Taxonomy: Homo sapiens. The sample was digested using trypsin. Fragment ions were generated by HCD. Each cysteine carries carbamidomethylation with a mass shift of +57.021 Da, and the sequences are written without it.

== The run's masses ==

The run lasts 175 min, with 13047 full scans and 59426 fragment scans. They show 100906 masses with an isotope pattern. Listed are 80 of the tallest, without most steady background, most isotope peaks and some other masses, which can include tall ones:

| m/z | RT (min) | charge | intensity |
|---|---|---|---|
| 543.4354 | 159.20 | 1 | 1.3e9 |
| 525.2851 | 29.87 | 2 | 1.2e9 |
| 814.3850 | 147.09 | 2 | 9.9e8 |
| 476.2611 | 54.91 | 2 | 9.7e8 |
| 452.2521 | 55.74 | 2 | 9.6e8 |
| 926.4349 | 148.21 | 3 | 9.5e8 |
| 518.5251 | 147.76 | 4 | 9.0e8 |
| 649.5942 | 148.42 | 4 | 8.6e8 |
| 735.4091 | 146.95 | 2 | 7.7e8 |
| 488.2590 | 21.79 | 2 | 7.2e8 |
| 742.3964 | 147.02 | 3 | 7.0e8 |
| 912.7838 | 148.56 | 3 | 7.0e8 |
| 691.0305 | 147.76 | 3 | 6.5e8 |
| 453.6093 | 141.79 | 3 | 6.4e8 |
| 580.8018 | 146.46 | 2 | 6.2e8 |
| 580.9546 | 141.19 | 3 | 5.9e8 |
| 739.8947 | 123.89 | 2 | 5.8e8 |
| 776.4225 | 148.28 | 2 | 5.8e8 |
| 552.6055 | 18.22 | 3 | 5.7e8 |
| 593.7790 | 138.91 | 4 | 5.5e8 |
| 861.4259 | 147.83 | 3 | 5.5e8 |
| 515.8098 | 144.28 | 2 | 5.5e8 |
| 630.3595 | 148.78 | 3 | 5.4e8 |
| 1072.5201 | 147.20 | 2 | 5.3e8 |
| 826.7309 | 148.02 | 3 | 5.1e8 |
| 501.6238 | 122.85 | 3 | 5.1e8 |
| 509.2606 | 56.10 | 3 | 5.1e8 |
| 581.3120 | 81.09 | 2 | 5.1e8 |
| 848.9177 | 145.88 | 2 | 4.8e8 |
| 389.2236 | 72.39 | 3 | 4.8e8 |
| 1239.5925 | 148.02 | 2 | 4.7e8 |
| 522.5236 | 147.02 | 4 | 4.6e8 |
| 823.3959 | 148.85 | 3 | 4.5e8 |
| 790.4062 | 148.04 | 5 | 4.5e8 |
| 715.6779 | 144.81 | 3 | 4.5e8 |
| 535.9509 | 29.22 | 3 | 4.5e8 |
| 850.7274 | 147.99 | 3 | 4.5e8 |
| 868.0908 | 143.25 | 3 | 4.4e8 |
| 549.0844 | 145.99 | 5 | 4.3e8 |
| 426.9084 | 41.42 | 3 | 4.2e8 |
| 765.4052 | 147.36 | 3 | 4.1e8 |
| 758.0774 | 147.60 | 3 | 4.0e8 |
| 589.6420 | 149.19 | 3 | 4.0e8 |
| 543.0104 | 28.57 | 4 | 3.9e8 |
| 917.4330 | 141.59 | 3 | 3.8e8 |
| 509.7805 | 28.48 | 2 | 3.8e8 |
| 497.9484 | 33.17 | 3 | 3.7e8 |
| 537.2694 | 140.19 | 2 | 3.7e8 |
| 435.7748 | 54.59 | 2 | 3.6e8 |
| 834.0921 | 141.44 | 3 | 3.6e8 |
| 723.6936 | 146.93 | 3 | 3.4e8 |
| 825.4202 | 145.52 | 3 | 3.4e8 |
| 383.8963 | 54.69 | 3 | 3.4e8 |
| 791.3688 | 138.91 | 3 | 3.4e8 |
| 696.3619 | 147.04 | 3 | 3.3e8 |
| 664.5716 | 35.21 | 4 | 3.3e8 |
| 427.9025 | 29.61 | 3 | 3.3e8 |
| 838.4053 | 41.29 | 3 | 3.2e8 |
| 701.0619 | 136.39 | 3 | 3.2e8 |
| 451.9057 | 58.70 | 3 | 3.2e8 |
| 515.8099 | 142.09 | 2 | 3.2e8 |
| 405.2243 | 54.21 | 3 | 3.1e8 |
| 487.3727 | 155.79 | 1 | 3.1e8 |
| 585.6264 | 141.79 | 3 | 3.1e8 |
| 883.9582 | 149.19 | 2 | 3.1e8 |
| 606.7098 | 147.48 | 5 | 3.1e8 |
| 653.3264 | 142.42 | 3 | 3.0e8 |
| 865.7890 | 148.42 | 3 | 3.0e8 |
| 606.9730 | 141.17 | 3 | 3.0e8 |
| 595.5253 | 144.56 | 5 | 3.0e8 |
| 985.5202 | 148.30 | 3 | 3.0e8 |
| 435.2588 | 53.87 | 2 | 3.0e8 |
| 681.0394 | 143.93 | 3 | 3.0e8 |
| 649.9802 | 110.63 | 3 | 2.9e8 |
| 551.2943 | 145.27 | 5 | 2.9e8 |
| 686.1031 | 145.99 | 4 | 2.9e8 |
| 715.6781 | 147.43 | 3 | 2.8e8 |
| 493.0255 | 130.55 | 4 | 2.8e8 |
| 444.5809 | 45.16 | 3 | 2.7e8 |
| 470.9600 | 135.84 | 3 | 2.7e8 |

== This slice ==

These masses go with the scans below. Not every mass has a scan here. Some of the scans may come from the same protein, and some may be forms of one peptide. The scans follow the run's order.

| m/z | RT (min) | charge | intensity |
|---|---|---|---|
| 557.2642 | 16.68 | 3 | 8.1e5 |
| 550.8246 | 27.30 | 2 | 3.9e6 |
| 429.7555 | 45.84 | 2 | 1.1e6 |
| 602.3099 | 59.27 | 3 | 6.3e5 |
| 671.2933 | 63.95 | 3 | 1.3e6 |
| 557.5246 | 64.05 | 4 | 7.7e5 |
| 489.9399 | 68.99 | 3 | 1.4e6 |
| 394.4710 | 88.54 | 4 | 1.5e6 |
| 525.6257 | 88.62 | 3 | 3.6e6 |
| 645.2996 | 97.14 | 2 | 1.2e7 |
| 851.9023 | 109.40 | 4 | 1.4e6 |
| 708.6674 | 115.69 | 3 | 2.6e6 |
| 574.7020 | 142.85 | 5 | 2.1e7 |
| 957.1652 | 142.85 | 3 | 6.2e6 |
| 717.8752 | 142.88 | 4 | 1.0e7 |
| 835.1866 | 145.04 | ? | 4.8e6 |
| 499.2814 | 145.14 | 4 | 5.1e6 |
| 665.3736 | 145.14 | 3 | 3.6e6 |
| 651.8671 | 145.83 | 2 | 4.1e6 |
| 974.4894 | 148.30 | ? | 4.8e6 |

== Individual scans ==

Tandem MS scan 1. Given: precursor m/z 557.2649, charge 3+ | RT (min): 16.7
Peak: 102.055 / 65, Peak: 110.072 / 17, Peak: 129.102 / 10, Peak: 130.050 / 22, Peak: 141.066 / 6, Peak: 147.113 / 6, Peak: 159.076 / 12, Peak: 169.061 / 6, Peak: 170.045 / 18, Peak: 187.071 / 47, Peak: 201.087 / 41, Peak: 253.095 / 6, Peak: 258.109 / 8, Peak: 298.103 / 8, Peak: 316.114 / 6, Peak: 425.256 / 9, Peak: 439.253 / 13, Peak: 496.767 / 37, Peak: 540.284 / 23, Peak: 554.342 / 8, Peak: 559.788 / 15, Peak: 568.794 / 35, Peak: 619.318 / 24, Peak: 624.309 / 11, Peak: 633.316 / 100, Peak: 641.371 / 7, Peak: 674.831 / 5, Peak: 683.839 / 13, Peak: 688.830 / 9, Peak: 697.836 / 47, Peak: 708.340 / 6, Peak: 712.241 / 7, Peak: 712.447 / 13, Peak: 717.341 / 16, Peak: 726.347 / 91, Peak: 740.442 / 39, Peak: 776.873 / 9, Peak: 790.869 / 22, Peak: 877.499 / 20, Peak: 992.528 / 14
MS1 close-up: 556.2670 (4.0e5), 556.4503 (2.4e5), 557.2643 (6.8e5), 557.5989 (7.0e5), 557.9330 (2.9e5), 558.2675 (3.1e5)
Call: VVRQASVHDSGEEGEA, 0.99
Marked peaks:
633.316 → b12^2
726.347 → b14^2
102.055 → immonium E
697.836 → b13^2
187.071 → internal GE
201.087 → y2-18
740.442 → b7
496.767 → b9^2
568.794 → b11^2
540.284 → b10^2
790.869 → b15^2
877.499 → b8
110.072 → immonium H
717.341 → b14-18^2
559.788 → b11-18^2
992.528 → b9
439.253 → b8^2
712.447 → a7
159.076 → internal AS
624.309 → b12-18^2
688.830 → b13-18^2
258.109 → y3-18
298.103 → internal GEE-18
554.342 → b5
641.371 → b6
316.114 → internal GEE
141.066 → internal AS-18
253.095 → internal HD
169.061 → internal GE-18

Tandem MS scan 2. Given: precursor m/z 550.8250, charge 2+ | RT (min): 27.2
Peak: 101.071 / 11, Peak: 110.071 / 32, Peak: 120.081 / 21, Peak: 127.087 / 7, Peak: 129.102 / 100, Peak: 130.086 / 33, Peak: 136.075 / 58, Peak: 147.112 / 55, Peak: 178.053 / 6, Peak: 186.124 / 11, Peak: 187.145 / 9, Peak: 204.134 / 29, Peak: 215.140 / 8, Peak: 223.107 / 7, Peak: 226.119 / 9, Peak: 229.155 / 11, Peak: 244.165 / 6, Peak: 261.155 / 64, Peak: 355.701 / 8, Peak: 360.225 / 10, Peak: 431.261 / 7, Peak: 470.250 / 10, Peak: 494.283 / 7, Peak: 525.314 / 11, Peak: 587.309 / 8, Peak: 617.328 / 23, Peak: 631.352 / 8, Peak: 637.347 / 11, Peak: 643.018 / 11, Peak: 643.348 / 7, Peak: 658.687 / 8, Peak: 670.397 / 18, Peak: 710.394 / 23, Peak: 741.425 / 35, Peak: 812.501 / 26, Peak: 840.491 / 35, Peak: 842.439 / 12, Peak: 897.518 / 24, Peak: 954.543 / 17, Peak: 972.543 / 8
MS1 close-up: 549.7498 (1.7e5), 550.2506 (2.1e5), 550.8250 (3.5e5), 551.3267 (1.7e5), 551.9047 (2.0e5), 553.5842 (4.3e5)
Call: ITRGIEAVGGK, 0.99
Marked peaks:
129.102 → y1-18
261.155 → y3
147.112 → y1
741.425 → b7
840.491 → b8
130.086 → y1-17
204.134 → y2
812.501 → a8
897.518 → b9
670.397 → b6
954.543 → b10
186.124 → y2-18
360.225 → y4
187.145 → a2
215.140 → b2
431.261 → y5
494.283 → y10^2

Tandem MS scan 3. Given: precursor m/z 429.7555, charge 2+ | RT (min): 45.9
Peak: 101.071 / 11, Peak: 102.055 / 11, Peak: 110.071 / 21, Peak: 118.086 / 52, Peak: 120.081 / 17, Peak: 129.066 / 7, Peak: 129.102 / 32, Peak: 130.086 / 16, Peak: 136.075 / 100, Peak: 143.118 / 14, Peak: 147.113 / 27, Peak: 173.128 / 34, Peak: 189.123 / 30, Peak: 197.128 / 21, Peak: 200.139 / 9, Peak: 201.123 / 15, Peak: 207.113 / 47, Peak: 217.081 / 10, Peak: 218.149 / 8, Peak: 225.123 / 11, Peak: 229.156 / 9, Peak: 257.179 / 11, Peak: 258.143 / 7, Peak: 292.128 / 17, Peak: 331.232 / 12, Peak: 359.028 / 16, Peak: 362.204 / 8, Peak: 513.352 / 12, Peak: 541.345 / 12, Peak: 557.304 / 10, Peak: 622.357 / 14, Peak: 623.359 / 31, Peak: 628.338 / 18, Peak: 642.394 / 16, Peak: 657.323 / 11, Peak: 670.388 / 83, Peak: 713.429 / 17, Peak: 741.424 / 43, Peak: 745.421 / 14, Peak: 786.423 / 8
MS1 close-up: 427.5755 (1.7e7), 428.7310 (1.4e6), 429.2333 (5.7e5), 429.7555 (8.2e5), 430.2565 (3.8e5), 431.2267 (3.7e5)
Against scan 2, this peptide measures about 242.14 Da lighter. Recurring here: scan 2's b6 and b7. Shifted by that mass: that scan's y4 to 118.086 (y1 here), y5 to 189.123 (y2 here).
Call: ITRGIEAV, 0.95
Marked peaks:
670.388 → b6
118.086 → y1
741.424 → b7
189.123 → y2
197.128 → b2-18
713.429 → a7
642.394 → a6
745.421 → y7
513.352 → a5
541.345 → b5
102.055 → immonium E

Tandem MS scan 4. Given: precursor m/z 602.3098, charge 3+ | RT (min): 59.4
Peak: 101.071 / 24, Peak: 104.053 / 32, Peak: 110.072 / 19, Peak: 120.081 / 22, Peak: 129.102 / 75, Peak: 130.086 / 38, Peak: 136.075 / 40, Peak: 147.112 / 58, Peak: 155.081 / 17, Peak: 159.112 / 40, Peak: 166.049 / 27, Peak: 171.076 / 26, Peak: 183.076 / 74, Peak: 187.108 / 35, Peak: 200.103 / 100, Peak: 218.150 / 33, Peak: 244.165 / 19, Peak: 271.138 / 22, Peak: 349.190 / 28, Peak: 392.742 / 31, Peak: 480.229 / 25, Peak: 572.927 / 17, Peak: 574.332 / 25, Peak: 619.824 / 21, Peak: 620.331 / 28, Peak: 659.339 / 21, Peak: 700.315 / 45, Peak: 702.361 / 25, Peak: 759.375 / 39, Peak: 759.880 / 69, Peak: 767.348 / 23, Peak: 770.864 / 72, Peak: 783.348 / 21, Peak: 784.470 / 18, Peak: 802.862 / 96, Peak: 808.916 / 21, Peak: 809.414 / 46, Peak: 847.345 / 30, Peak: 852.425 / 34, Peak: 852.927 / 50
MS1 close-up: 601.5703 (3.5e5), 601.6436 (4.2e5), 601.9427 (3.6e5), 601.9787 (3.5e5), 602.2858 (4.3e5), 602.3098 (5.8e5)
Call: VSVNSLCSGDPDRRLK selected as M+2, 0.90
Marked peaks:
129.102 → y1-18
759.880 → y13^2 13C
147.112 → y1
852.927 → y15^2 13C
809.414 → y14^2 13C
159.112 → a2
759.375 → y13^2
130.086 → y1-17
187.108 → b2
852.425 → y15^2
392.742 → y6^2
702.361 → y12^2
808.916 → y14^2
784.470 → y6

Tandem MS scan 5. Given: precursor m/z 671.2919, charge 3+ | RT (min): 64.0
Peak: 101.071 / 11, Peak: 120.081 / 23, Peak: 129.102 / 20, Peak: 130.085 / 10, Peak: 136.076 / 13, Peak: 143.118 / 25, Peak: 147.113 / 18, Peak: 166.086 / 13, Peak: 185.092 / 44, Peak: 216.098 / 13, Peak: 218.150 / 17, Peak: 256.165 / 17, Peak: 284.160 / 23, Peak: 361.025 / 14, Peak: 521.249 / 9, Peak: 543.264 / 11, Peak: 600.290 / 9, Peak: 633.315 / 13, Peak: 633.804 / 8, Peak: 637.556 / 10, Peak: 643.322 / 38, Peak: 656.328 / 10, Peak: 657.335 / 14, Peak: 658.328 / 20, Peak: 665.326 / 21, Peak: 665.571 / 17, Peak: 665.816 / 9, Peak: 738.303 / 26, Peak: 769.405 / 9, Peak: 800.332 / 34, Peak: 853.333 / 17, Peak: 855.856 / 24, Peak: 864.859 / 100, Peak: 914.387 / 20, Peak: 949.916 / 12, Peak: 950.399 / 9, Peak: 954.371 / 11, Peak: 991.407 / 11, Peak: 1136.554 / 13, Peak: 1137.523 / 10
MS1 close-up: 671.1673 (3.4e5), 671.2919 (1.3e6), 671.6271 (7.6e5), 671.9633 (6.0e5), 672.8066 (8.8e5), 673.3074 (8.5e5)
Call: [+42.0106]-AAVETRVCETDGCSSEAK, 0.99
Marked peaks:
864.859 → y15^2
185.092 → b2
800.332 → y14^2
738.303 → y7
855.856 → y15-18^2
284.160 → b3
914.387 → y16^2
129.102 → y1-18
147.113 → y1
256.165 → a3
853.333 → y8
218.150 → y2
949.916 → y17^2
954.371 → y9
130.085 → y1-17
521.249 → y5

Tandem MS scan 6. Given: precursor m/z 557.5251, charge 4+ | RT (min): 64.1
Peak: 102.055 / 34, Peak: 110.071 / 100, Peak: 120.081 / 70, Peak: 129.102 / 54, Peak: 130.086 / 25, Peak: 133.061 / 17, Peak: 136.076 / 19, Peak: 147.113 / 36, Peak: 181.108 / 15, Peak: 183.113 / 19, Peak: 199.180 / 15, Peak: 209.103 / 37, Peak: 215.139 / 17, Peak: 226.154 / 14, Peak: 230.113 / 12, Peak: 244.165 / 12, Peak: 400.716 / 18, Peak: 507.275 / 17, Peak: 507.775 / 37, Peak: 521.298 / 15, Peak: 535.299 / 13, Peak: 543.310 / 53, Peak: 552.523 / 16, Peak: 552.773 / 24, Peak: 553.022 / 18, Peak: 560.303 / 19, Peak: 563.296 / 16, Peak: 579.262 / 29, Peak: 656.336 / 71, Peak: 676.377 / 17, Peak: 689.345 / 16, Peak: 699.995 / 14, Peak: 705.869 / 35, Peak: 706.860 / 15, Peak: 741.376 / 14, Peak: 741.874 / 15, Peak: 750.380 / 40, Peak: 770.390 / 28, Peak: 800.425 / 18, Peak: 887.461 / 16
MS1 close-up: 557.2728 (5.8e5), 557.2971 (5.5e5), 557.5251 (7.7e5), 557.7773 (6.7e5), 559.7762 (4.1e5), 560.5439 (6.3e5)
Call: HAQANGFSVVRSYCGHGIHK selected as M+2, 0.90
Marked peaks:
110.071 → immonium H
120.081 → immonium F
129.102 → y1-18
750.380 → y13^2
209.103 → b2
147.113 → y1
579.262 → b6
130.086 → y1-17
552.773 → parent-17^4
136.076 → immonium Y
553.022 → parent-17^4 13C
552.523 → parent-18^4
741.874 → y13-18^2 13C
706.860 → y12^2
181.108 → a2
741.376 → y13-18^2

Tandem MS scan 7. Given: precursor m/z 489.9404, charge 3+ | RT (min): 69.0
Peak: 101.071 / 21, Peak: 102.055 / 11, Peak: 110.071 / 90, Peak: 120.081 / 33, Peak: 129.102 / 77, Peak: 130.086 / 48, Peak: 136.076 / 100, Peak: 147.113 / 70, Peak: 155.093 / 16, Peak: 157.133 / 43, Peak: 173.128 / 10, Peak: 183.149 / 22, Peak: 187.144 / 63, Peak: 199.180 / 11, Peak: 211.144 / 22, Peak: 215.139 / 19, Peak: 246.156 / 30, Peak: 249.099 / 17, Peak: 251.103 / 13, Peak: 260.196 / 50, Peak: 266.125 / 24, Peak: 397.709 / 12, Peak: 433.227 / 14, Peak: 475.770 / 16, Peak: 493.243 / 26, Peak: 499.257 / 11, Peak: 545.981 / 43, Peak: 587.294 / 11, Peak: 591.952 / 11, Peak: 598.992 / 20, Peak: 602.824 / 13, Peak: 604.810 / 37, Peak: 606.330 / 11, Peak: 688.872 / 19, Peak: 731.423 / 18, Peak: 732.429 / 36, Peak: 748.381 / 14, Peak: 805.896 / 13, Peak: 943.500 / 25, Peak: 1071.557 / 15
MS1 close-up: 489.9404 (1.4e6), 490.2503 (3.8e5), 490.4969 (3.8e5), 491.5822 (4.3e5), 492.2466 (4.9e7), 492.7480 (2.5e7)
Call: HQFVLSRPQDLK, 0.90
Marked peaks:
110.071 → immonium H
129.102 → y1-18
147.113 → y1
260.196 → y2
130.086 → y1-17
604.810 → b10^2
120.081 → immonium F
266.125 → b2
101.071 → immonium Q
249.099 → b2-17

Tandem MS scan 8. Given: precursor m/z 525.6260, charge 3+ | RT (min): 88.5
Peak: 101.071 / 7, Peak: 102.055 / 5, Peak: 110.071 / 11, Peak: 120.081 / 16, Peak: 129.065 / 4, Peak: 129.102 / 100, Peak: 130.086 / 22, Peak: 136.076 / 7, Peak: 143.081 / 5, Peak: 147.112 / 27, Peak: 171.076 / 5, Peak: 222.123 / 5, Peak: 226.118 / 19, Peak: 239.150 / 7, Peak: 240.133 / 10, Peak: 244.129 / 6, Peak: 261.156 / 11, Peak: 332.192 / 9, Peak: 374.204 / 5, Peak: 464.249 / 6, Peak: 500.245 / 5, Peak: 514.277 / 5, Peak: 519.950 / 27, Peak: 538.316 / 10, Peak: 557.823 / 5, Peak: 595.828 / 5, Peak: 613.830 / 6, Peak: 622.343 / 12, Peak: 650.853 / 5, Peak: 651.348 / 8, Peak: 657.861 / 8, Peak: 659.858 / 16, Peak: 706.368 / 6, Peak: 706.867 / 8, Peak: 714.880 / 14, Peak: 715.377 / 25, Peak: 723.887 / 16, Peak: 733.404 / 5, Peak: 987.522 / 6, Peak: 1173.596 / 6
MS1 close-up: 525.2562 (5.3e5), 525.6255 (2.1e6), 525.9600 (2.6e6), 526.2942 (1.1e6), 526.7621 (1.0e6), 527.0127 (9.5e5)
Call: KQQDVVRFLEANK, 0.99
Marked peaks:
129.102 → y1-18
147.112 → y1
519.950 → parent-17^3
715.377 → y12-17^2
130.086 → y1-17
723.887 → y12^2
659.858 → y11^2
120.081 → b2-18^2
714.880 → b12^2
622.343 → b10^2
261.156 → y2
538.316 → y9^2
240.133 → b2-17
332.192 → y3
657.861 → b11^2
651.348 → y11-17^2
706.867 → b12-17^2 13C
239.150 → b2-18
101.071 → immonium Q
244.129 → y2-17
706.368 → b12-17^2
613.830 → b10-17^2
650.853 → y11-18^2
500.245 → b4
102.055 → immonium E
595.828 → y10^2
557.823 → b9^2

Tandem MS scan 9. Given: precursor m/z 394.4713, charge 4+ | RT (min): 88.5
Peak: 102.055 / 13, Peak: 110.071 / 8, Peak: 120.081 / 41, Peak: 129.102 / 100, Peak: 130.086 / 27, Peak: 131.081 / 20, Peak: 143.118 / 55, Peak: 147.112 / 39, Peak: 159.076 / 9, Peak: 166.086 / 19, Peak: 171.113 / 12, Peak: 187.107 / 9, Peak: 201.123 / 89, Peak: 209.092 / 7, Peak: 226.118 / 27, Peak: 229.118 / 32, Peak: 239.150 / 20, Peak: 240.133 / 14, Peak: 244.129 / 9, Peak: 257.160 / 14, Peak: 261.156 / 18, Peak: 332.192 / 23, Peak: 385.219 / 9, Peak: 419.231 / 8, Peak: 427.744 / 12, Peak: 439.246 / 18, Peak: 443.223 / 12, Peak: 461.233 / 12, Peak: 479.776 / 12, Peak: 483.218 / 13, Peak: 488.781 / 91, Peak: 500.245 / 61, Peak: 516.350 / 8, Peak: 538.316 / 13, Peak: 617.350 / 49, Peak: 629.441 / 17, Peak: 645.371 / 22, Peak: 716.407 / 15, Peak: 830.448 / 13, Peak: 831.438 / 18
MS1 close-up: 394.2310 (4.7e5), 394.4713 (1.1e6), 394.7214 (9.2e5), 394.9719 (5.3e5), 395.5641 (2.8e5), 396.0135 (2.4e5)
Same neutral mass as scan 8, in a different charge state and at about the same time. Shared peaks include that scan's b4, y1, y2, y3 and y9^2.
Call: KQQDVVRFLEANK, 0.99
Marked peaks:
129.102 → y1-18
488.781 → y8^2
500.245 → b4
120.081 → b2-18^2
147.112 → y1
130.086 → y1-17
332.192 → y3
239.150 → b2-18
131.081 → y2^2
261.156 → y2
439.246 → y7^2
240.133 → b2-17
257.160 → b2
483.218 → b4-17
538.316 → y9^2
102.055 → immonium E
461.233 → y4
479.776 → y8-18^2
427.744 → b7^2
443.223 → y4-18
385.219 → b3
244.129 → y2-17
419.231 → b7-17^2

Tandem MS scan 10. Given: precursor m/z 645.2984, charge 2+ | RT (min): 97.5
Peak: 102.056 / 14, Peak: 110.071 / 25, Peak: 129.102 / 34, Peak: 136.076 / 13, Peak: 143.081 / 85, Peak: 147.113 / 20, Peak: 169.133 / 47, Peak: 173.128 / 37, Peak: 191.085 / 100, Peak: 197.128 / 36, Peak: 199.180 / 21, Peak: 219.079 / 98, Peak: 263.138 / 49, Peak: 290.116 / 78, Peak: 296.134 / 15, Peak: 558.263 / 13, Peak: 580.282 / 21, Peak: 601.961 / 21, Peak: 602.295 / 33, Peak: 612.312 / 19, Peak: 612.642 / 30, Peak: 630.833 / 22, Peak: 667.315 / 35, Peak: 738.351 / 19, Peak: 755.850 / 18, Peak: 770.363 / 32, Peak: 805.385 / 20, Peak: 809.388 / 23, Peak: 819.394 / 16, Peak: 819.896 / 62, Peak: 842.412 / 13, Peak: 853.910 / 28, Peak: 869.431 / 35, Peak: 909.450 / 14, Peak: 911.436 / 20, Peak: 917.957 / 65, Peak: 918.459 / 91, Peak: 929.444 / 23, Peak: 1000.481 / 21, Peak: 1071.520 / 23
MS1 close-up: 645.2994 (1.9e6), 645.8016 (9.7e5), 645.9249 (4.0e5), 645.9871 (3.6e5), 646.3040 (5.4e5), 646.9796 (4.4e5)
Call: SMAASGNLGHTPF, 0.99
Marked peaks:
191.085 → a2
219.079 → b2
290.116 → b3
263.138 → y2
110.071 → immonium H
929.444 → y9
1071.520 → y11
1000.481 → y10
911.436 → y9-18
296.134 → internal GHT
558.263 → y5
842.412 → y8

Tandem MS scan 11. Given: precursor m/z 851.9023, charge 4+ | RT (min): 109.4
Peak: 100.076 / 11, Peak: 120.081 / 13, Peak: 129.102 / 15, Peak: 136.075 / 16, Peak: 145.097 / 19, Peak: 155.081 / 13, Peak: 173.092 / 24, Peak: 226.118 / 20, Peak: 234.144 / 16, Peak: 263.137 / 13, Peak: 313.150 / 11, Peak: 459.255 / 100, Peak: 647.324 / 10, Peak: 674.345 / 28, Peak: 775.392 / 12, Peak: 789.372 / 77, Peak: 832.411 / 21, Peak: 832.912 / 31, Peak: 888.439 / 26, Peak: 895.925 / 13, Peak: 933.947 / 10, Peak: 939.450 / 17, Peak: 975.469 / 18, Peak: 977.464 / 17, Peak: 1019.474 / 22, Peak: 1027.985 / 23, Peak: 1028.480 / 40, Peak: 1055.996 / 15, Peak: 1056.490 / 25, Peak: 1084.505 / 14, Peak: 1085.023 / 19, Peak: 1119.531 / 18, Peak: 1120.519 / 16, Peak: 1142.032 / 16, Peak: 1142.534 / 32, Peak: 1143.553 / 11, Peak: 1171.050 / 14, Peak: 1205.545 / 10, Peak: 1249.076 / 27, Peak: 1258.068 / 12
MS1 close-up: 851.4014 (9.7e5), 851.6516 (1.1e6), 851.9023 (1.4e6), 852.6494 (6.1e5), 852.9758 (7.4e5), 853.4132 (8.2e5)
Call: NGVVDSEAM[+15.9949]WKPAYDFLLTWSHQIGDSYR selected as M+3, 0.20; else VSWSPAEDHNAPIEKYDIEFEDKEMAPEK, 0.10; else N[+0.9840]GVVDSEAM[+15.9949]WKPAYDFLLTWSHQIGDSYR selected as M+2, 0.05
Marked peaks (first sequence):
1028.480 → y17-17^2 13C
1027.985 → y17-17^2
1085.023 → y18^2
975.469 → y8
136.075 → immonium Y
120.081 → immonium F
1205.545 → b21-17^2

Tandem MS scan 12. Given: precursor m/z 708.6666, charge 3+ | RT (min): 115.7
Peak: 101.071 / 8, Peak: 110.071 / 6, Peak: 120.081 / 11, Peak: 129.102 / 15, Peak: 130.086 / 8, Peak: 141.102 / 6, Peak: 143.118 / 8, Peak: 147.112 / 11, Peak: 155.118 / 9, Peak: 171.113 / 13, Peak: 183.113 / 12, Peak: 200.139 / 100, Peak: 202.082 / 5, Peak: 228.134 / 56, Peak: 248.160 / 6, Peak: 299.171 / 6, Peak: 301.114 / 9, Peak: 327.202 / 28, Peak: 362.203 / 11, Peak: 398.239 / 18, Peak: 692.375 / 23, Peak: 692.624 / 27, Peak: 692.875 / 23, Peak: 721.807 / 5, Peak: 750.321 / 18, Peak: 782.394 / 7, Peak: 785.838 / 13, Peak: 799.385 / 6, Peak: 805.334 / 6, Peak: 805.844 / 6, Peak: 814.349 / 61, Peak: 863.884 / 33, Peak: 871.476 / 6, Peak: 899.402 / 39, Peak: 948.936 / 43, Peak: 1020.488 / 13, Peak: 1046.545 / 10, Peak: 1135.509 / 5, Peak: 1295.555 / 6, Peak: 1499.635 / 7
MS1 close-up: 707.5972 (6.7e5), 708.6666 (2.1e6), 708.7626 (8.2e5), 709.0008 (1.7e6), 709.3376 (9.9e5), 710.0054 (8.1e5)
Call: NIVAVGAGFCDGLRCGDNTK, 0.99
Marked peaks:
200.139 → a2
814.349 → y15^2
228.134 → b2
948.936 → y18^2
899.402 → y17^2
863.884 → y16^2
327.202 → b3
750.321 → y13^2
398.239 → b4
129.102 → y1-18
785.838 → y14^2
1020.488 → y9
171.113 → internal VA
147.112 → y1
120.081 → immonium F
362.203 → y3
143.118 → internal VA-28
130.086 → y1-17
1499.635 → y13
805.844 → y15-17^2
1295.555 → y11
299.171 → internal AVGA
248.160 → y2
1135.509 → y10
721.807 → y12^2

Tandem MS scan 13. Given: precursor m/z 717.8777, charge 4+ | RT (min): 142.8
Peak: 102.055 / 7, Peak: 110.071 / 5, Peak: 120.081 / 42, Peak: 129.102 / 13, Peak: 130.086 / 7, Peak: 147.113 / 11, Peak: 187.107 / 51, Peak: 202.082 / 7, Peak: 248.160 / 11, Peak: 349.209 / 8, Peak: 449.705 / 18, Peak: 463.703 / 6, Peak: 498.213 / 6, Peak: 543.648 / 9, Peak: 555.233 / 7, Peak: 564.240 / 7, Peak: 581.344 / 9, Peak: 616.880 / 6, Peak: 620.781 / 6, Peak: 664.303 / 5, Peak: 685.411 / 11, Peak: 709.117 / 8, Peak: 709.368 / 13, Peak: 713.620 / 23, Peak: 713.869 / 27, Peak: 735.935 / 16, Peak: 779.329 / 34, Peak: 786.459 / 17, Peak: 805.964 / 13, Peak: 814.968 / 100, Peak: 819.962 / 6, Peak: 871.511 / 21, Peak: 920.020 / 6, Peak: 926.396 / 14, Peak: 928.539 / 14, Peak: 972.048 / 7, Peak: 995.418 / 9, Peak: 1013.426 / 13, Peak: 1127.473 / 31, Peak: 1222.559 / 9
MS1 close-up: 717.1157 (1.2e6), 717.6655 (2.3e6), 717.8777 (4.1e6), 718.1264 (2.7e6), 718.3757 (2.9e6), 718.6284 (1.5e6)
Call: AGSRYEDFSNLGTTHLLRLTSSLTTK, 0.99
Marked peaks:
814.968 → y15^2
120.081 → immonium F
779.329 → b7
1127.473 → b10
713.869 → parent-17^4 13C
713.620 → parent-17^4
871.511 → y16^2
786.459 → y14^2
735.935 → y13^2
926.396 → b8
928.539 → y17^2
1013.426 → b9
129.102 → y1-18
805.964 → y15-18^2
147.113 → y1
685.411 → y12^2
248.160 → y2
995.418 → b9-18
581.344 → y16^3
543.648 → y15^3
349.209 → y3
102.055 → immonium E
130.086 → y1-17
555.233 → b10-18^2
972.048 → y18^2
564.240 → b10^2
202.082 → internal SN
620.781 → b11^2
463.703 → b8^2
498.213 → b9-18^2
616.880 → y11^2
920.020 → y17-17^2
664.303 → b6
110.071 → immonium H

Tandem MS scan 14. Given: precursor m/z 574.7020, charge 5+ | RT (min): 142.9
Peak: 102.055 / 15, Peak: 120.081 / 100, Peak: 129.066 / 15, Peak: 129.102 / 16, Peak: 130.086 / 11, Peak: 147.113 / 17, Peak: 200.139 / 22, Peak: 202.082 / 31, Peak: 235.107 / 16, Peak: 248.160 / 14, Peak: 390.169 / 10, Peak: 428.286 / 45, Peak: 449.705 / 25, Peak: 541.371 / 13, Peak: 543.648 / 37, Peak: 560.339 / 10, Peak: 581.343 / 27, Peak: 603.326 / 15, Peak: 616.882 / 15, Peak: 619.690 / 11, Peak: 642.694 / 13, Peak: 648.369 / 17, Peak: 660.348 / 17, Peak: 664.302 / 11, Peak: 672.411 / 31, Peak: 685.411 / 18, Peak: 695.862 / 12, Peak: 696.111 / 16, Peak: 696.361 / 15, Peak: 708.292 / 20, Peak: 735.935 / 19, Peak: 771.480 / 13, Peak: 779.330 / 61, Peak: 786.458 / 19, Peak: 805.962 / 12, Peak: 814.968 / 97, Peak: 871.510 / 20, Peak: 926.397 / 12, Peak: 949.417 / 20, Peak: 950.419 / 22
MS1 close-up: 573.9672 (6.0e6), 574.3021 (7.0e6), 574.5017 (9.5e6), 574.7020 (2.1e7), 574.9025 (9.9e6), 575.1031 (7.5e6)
Call: AGSRYEDFSNLGTTHLLRLTSSLTTK selected as M+1, 0.98
Marked peaks:
120.081 → immonium F
814.968 → y15^2
779.330 → b7
543.648 → y15^3
202.082 → internal SN
581.343 → y16^3
871.510 → y16^2
735.935 → y13^2
786.458 → y14^2
685.411 → y12^2
648.369 → y18^3
147.113 → y1
235.107 → internal FS
129.102 → y1-18
102.055 → immonium E
129.066 → b2
616.882 → y11^2
248.160 → y2
805.962 → y15-18^2
926.397 → b8
130.086 → y1-17
664.302 → b6
560.339 → y10^2
390.169 → b7^2

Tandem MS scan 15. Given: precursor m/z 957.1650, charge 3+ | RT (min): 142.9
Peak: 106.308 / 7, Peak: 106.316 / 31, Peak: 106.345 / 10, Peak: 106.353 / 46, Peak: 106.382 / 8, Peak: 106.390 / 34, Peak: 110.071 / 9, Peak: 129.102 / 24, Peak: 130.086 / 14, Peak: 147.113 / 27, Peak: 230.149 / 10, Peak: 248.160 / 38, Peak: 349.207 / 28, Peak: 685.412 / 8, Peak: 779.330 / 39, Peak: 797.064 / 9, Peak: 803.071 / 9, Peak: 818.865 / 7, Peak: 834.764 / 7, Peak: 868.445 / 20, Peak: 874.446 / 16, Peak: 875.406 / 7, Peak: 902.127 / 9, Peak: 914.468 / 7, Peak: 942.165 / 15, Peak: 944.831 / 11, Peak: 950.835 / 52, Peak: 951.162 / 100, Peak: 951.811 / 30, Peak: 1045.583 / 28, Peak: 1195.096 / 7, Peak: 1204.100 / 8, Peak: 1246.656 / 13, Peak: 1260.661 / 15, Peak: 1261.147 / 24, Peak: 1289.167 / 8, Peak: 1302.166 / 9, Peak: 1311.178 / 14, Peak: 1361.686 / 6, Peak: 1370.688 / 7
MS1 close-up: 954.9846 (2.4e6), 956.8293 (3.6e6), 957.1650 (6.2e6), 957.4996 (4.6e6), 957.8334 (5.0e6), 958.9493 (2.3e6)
Call: AGSRYEDFSNLGTTHLLRLTSSLTTK selected as M+1, 0.90
Marked peaks:
951.162 → parent-17^3
950.835 → parent-18^3
779.330 → b7
248.160 → y2
349.207 → y3
1045.583 → y19^2
147.113 → y1
129.102 → y1-18
1311.178 → b24^2
130.086 → y1-17
230.149 → y2-18
110.071 → immonium H
1302.166 → b24-18^2
685.412 → y12^2
1204.100 → b22^2
818.865 → b15^2
1195.096 → b22-18^2
875.406 → b16^2
1361.686 → b25^2

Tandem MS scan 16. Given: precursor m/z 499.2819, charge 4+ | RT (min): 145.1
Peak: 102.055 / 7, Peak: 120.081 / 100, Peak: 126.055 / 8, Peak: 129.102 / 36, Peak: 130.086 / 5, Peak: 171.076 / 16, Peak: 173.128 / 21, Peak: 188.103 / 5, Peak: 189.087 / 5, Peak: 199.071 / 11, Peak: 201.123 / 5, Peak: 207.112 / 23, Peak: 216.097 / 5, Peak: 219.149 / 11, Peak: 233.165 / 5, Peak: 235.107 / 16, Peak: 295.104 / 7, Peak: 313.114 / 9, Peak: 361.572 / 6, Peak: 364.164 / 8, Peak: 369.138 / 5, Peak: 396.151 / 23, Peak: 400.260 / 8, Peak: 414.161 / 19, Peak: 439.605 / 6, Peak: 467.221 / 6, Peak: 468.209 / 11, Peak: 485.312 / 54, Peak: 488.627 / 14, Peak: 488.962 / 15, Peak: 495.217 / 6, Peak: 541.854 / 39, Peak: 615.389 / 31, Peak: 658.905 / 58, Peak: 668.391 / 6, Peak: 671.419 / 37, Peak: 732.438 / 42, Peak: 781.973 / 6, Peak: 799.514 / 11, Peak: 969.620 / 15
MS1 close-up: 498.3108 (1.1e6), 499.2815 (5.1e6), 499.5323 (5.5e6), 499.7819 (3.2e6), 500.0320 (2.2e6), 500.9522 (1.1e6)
Call: ESNTVFSFLGLKPRLASK, 0.90
Marked peaks:
120.081 → immonium F
658.905 → y12^2
485.312 → y9^2
732.438 → y13^2
541.854 → y10^2
671.419 → y6
129.102 → y1-18
615.389 → y11^2
207.112 → internal FS-28
414.161 → b4-18
235.107 → internal FS
969.620 → y9
488.962 → y13^3 13C
488.627 → y13^3
199.071 → b2-18
799.514 → y7
313.114 → b3-18
400.260 → y7^2
102.055 → a1
781.973 → y14^2
361.572 → y10^3
439.605 → y12^3
189.087 → a2
216.097 → internal NT
201.123 → y4-17^2
130.086 → y1-17
188.103 → internal NT-28

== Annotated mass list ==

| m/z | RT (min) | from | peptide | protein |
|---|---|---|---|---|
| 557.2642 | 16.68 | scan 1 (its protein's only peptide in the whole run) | VVRQASVHDSGEEGEA | SSH3 (rests on one peptide) |
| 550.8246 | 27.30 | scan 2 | ITRGIEAVGGK | UQCRC2 |
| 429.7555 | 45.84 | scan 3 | ITRGIEAV | UQCRC2 |
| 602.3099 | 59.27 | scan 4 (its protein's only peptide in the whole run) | VSVNSLCSGDPDRRLK selected as M+2 | CPNE4 (rests on one peptide) |
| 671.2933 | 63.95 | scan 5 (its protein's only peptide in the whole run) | [+42.0106]-AAVETRVCETDGCSSEAK | METAP1 (rests on one peptide) |
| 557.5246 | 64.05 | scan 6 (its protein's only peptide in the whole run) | HAQANGFSVVRSYCGHGIHK selected as M+2 | METAP1 (rests on one peptide) |
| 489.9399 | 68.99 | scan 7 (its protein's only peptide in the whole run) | HQFVLSRPQDLK | SH3BP4 (rests on one peptide) |
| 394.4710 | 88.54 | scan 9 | KQQDVVRFLEANK | SH3BGRL2 |
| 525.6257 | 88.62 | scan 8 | KQQDVVRFLEANK | SH3BGRL2 |
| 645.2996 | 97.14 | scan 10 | SMAASGNLGHTPF | UQCRC2 |
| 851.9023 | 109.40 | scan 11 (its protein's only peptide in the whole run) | NGVVDSEAM[+15.9949]WKPAYDFLLTWSHQIGDSYR selected as M+3 (only a guess) | SH3BP4, if the peptide is right (rests on one peptide) |
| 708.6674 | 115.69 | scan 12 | NIVAVGAGFCDGLRCGDNTK | GPD1L |
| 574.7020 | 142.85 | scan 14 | AGSRYEDFSNLGTTHLLRLTSSLTTK selected as M+1 | UQCRC2 |
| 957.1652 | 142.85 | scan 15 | AGSRYEDFSNLGTTHLLRLTSSLTTK selected as M+1 | UQCRC2 |
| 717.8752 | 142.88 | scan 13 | AGSRYEDFSNLGTTHLLRLTSSLTTK | UQCRC2 |
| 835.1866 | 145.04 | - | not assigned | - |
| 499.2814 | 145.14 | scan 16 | ESNTVFSFLGLKPRLASK | SH3BGRL2 |
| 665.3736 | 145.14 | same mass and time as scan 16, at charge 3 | ESNTVFSFLGLKPRLASK | SH3BGRL2 |
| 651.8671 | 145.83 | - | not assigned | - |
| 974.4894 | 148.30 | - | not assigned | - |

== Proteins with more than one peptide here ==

- Scans 2, 3, 10, 13, 14 and 15: 4 peptides of Cytochrome b-c1 complex subunit 2, mitochondrial (UQCRC2, P22695). These scans cover residues 67-92, 99-109 and 437-449 of its 453 residues.
- Scans 5 and 6: 2 peptides of Methionine aminopeptidase 1 (METAP1, P53582). These scans cover residues 2-19 and 279-298 of its 386 residues.
- Scans 8, 9 and 16: 2 peptides of SH3 domain-binding glutamic acid-rich-like protein 2 (SH3BGRL2, Q9UJC5). These scans cover residues 19-31 and 87-104 of its 107 residues.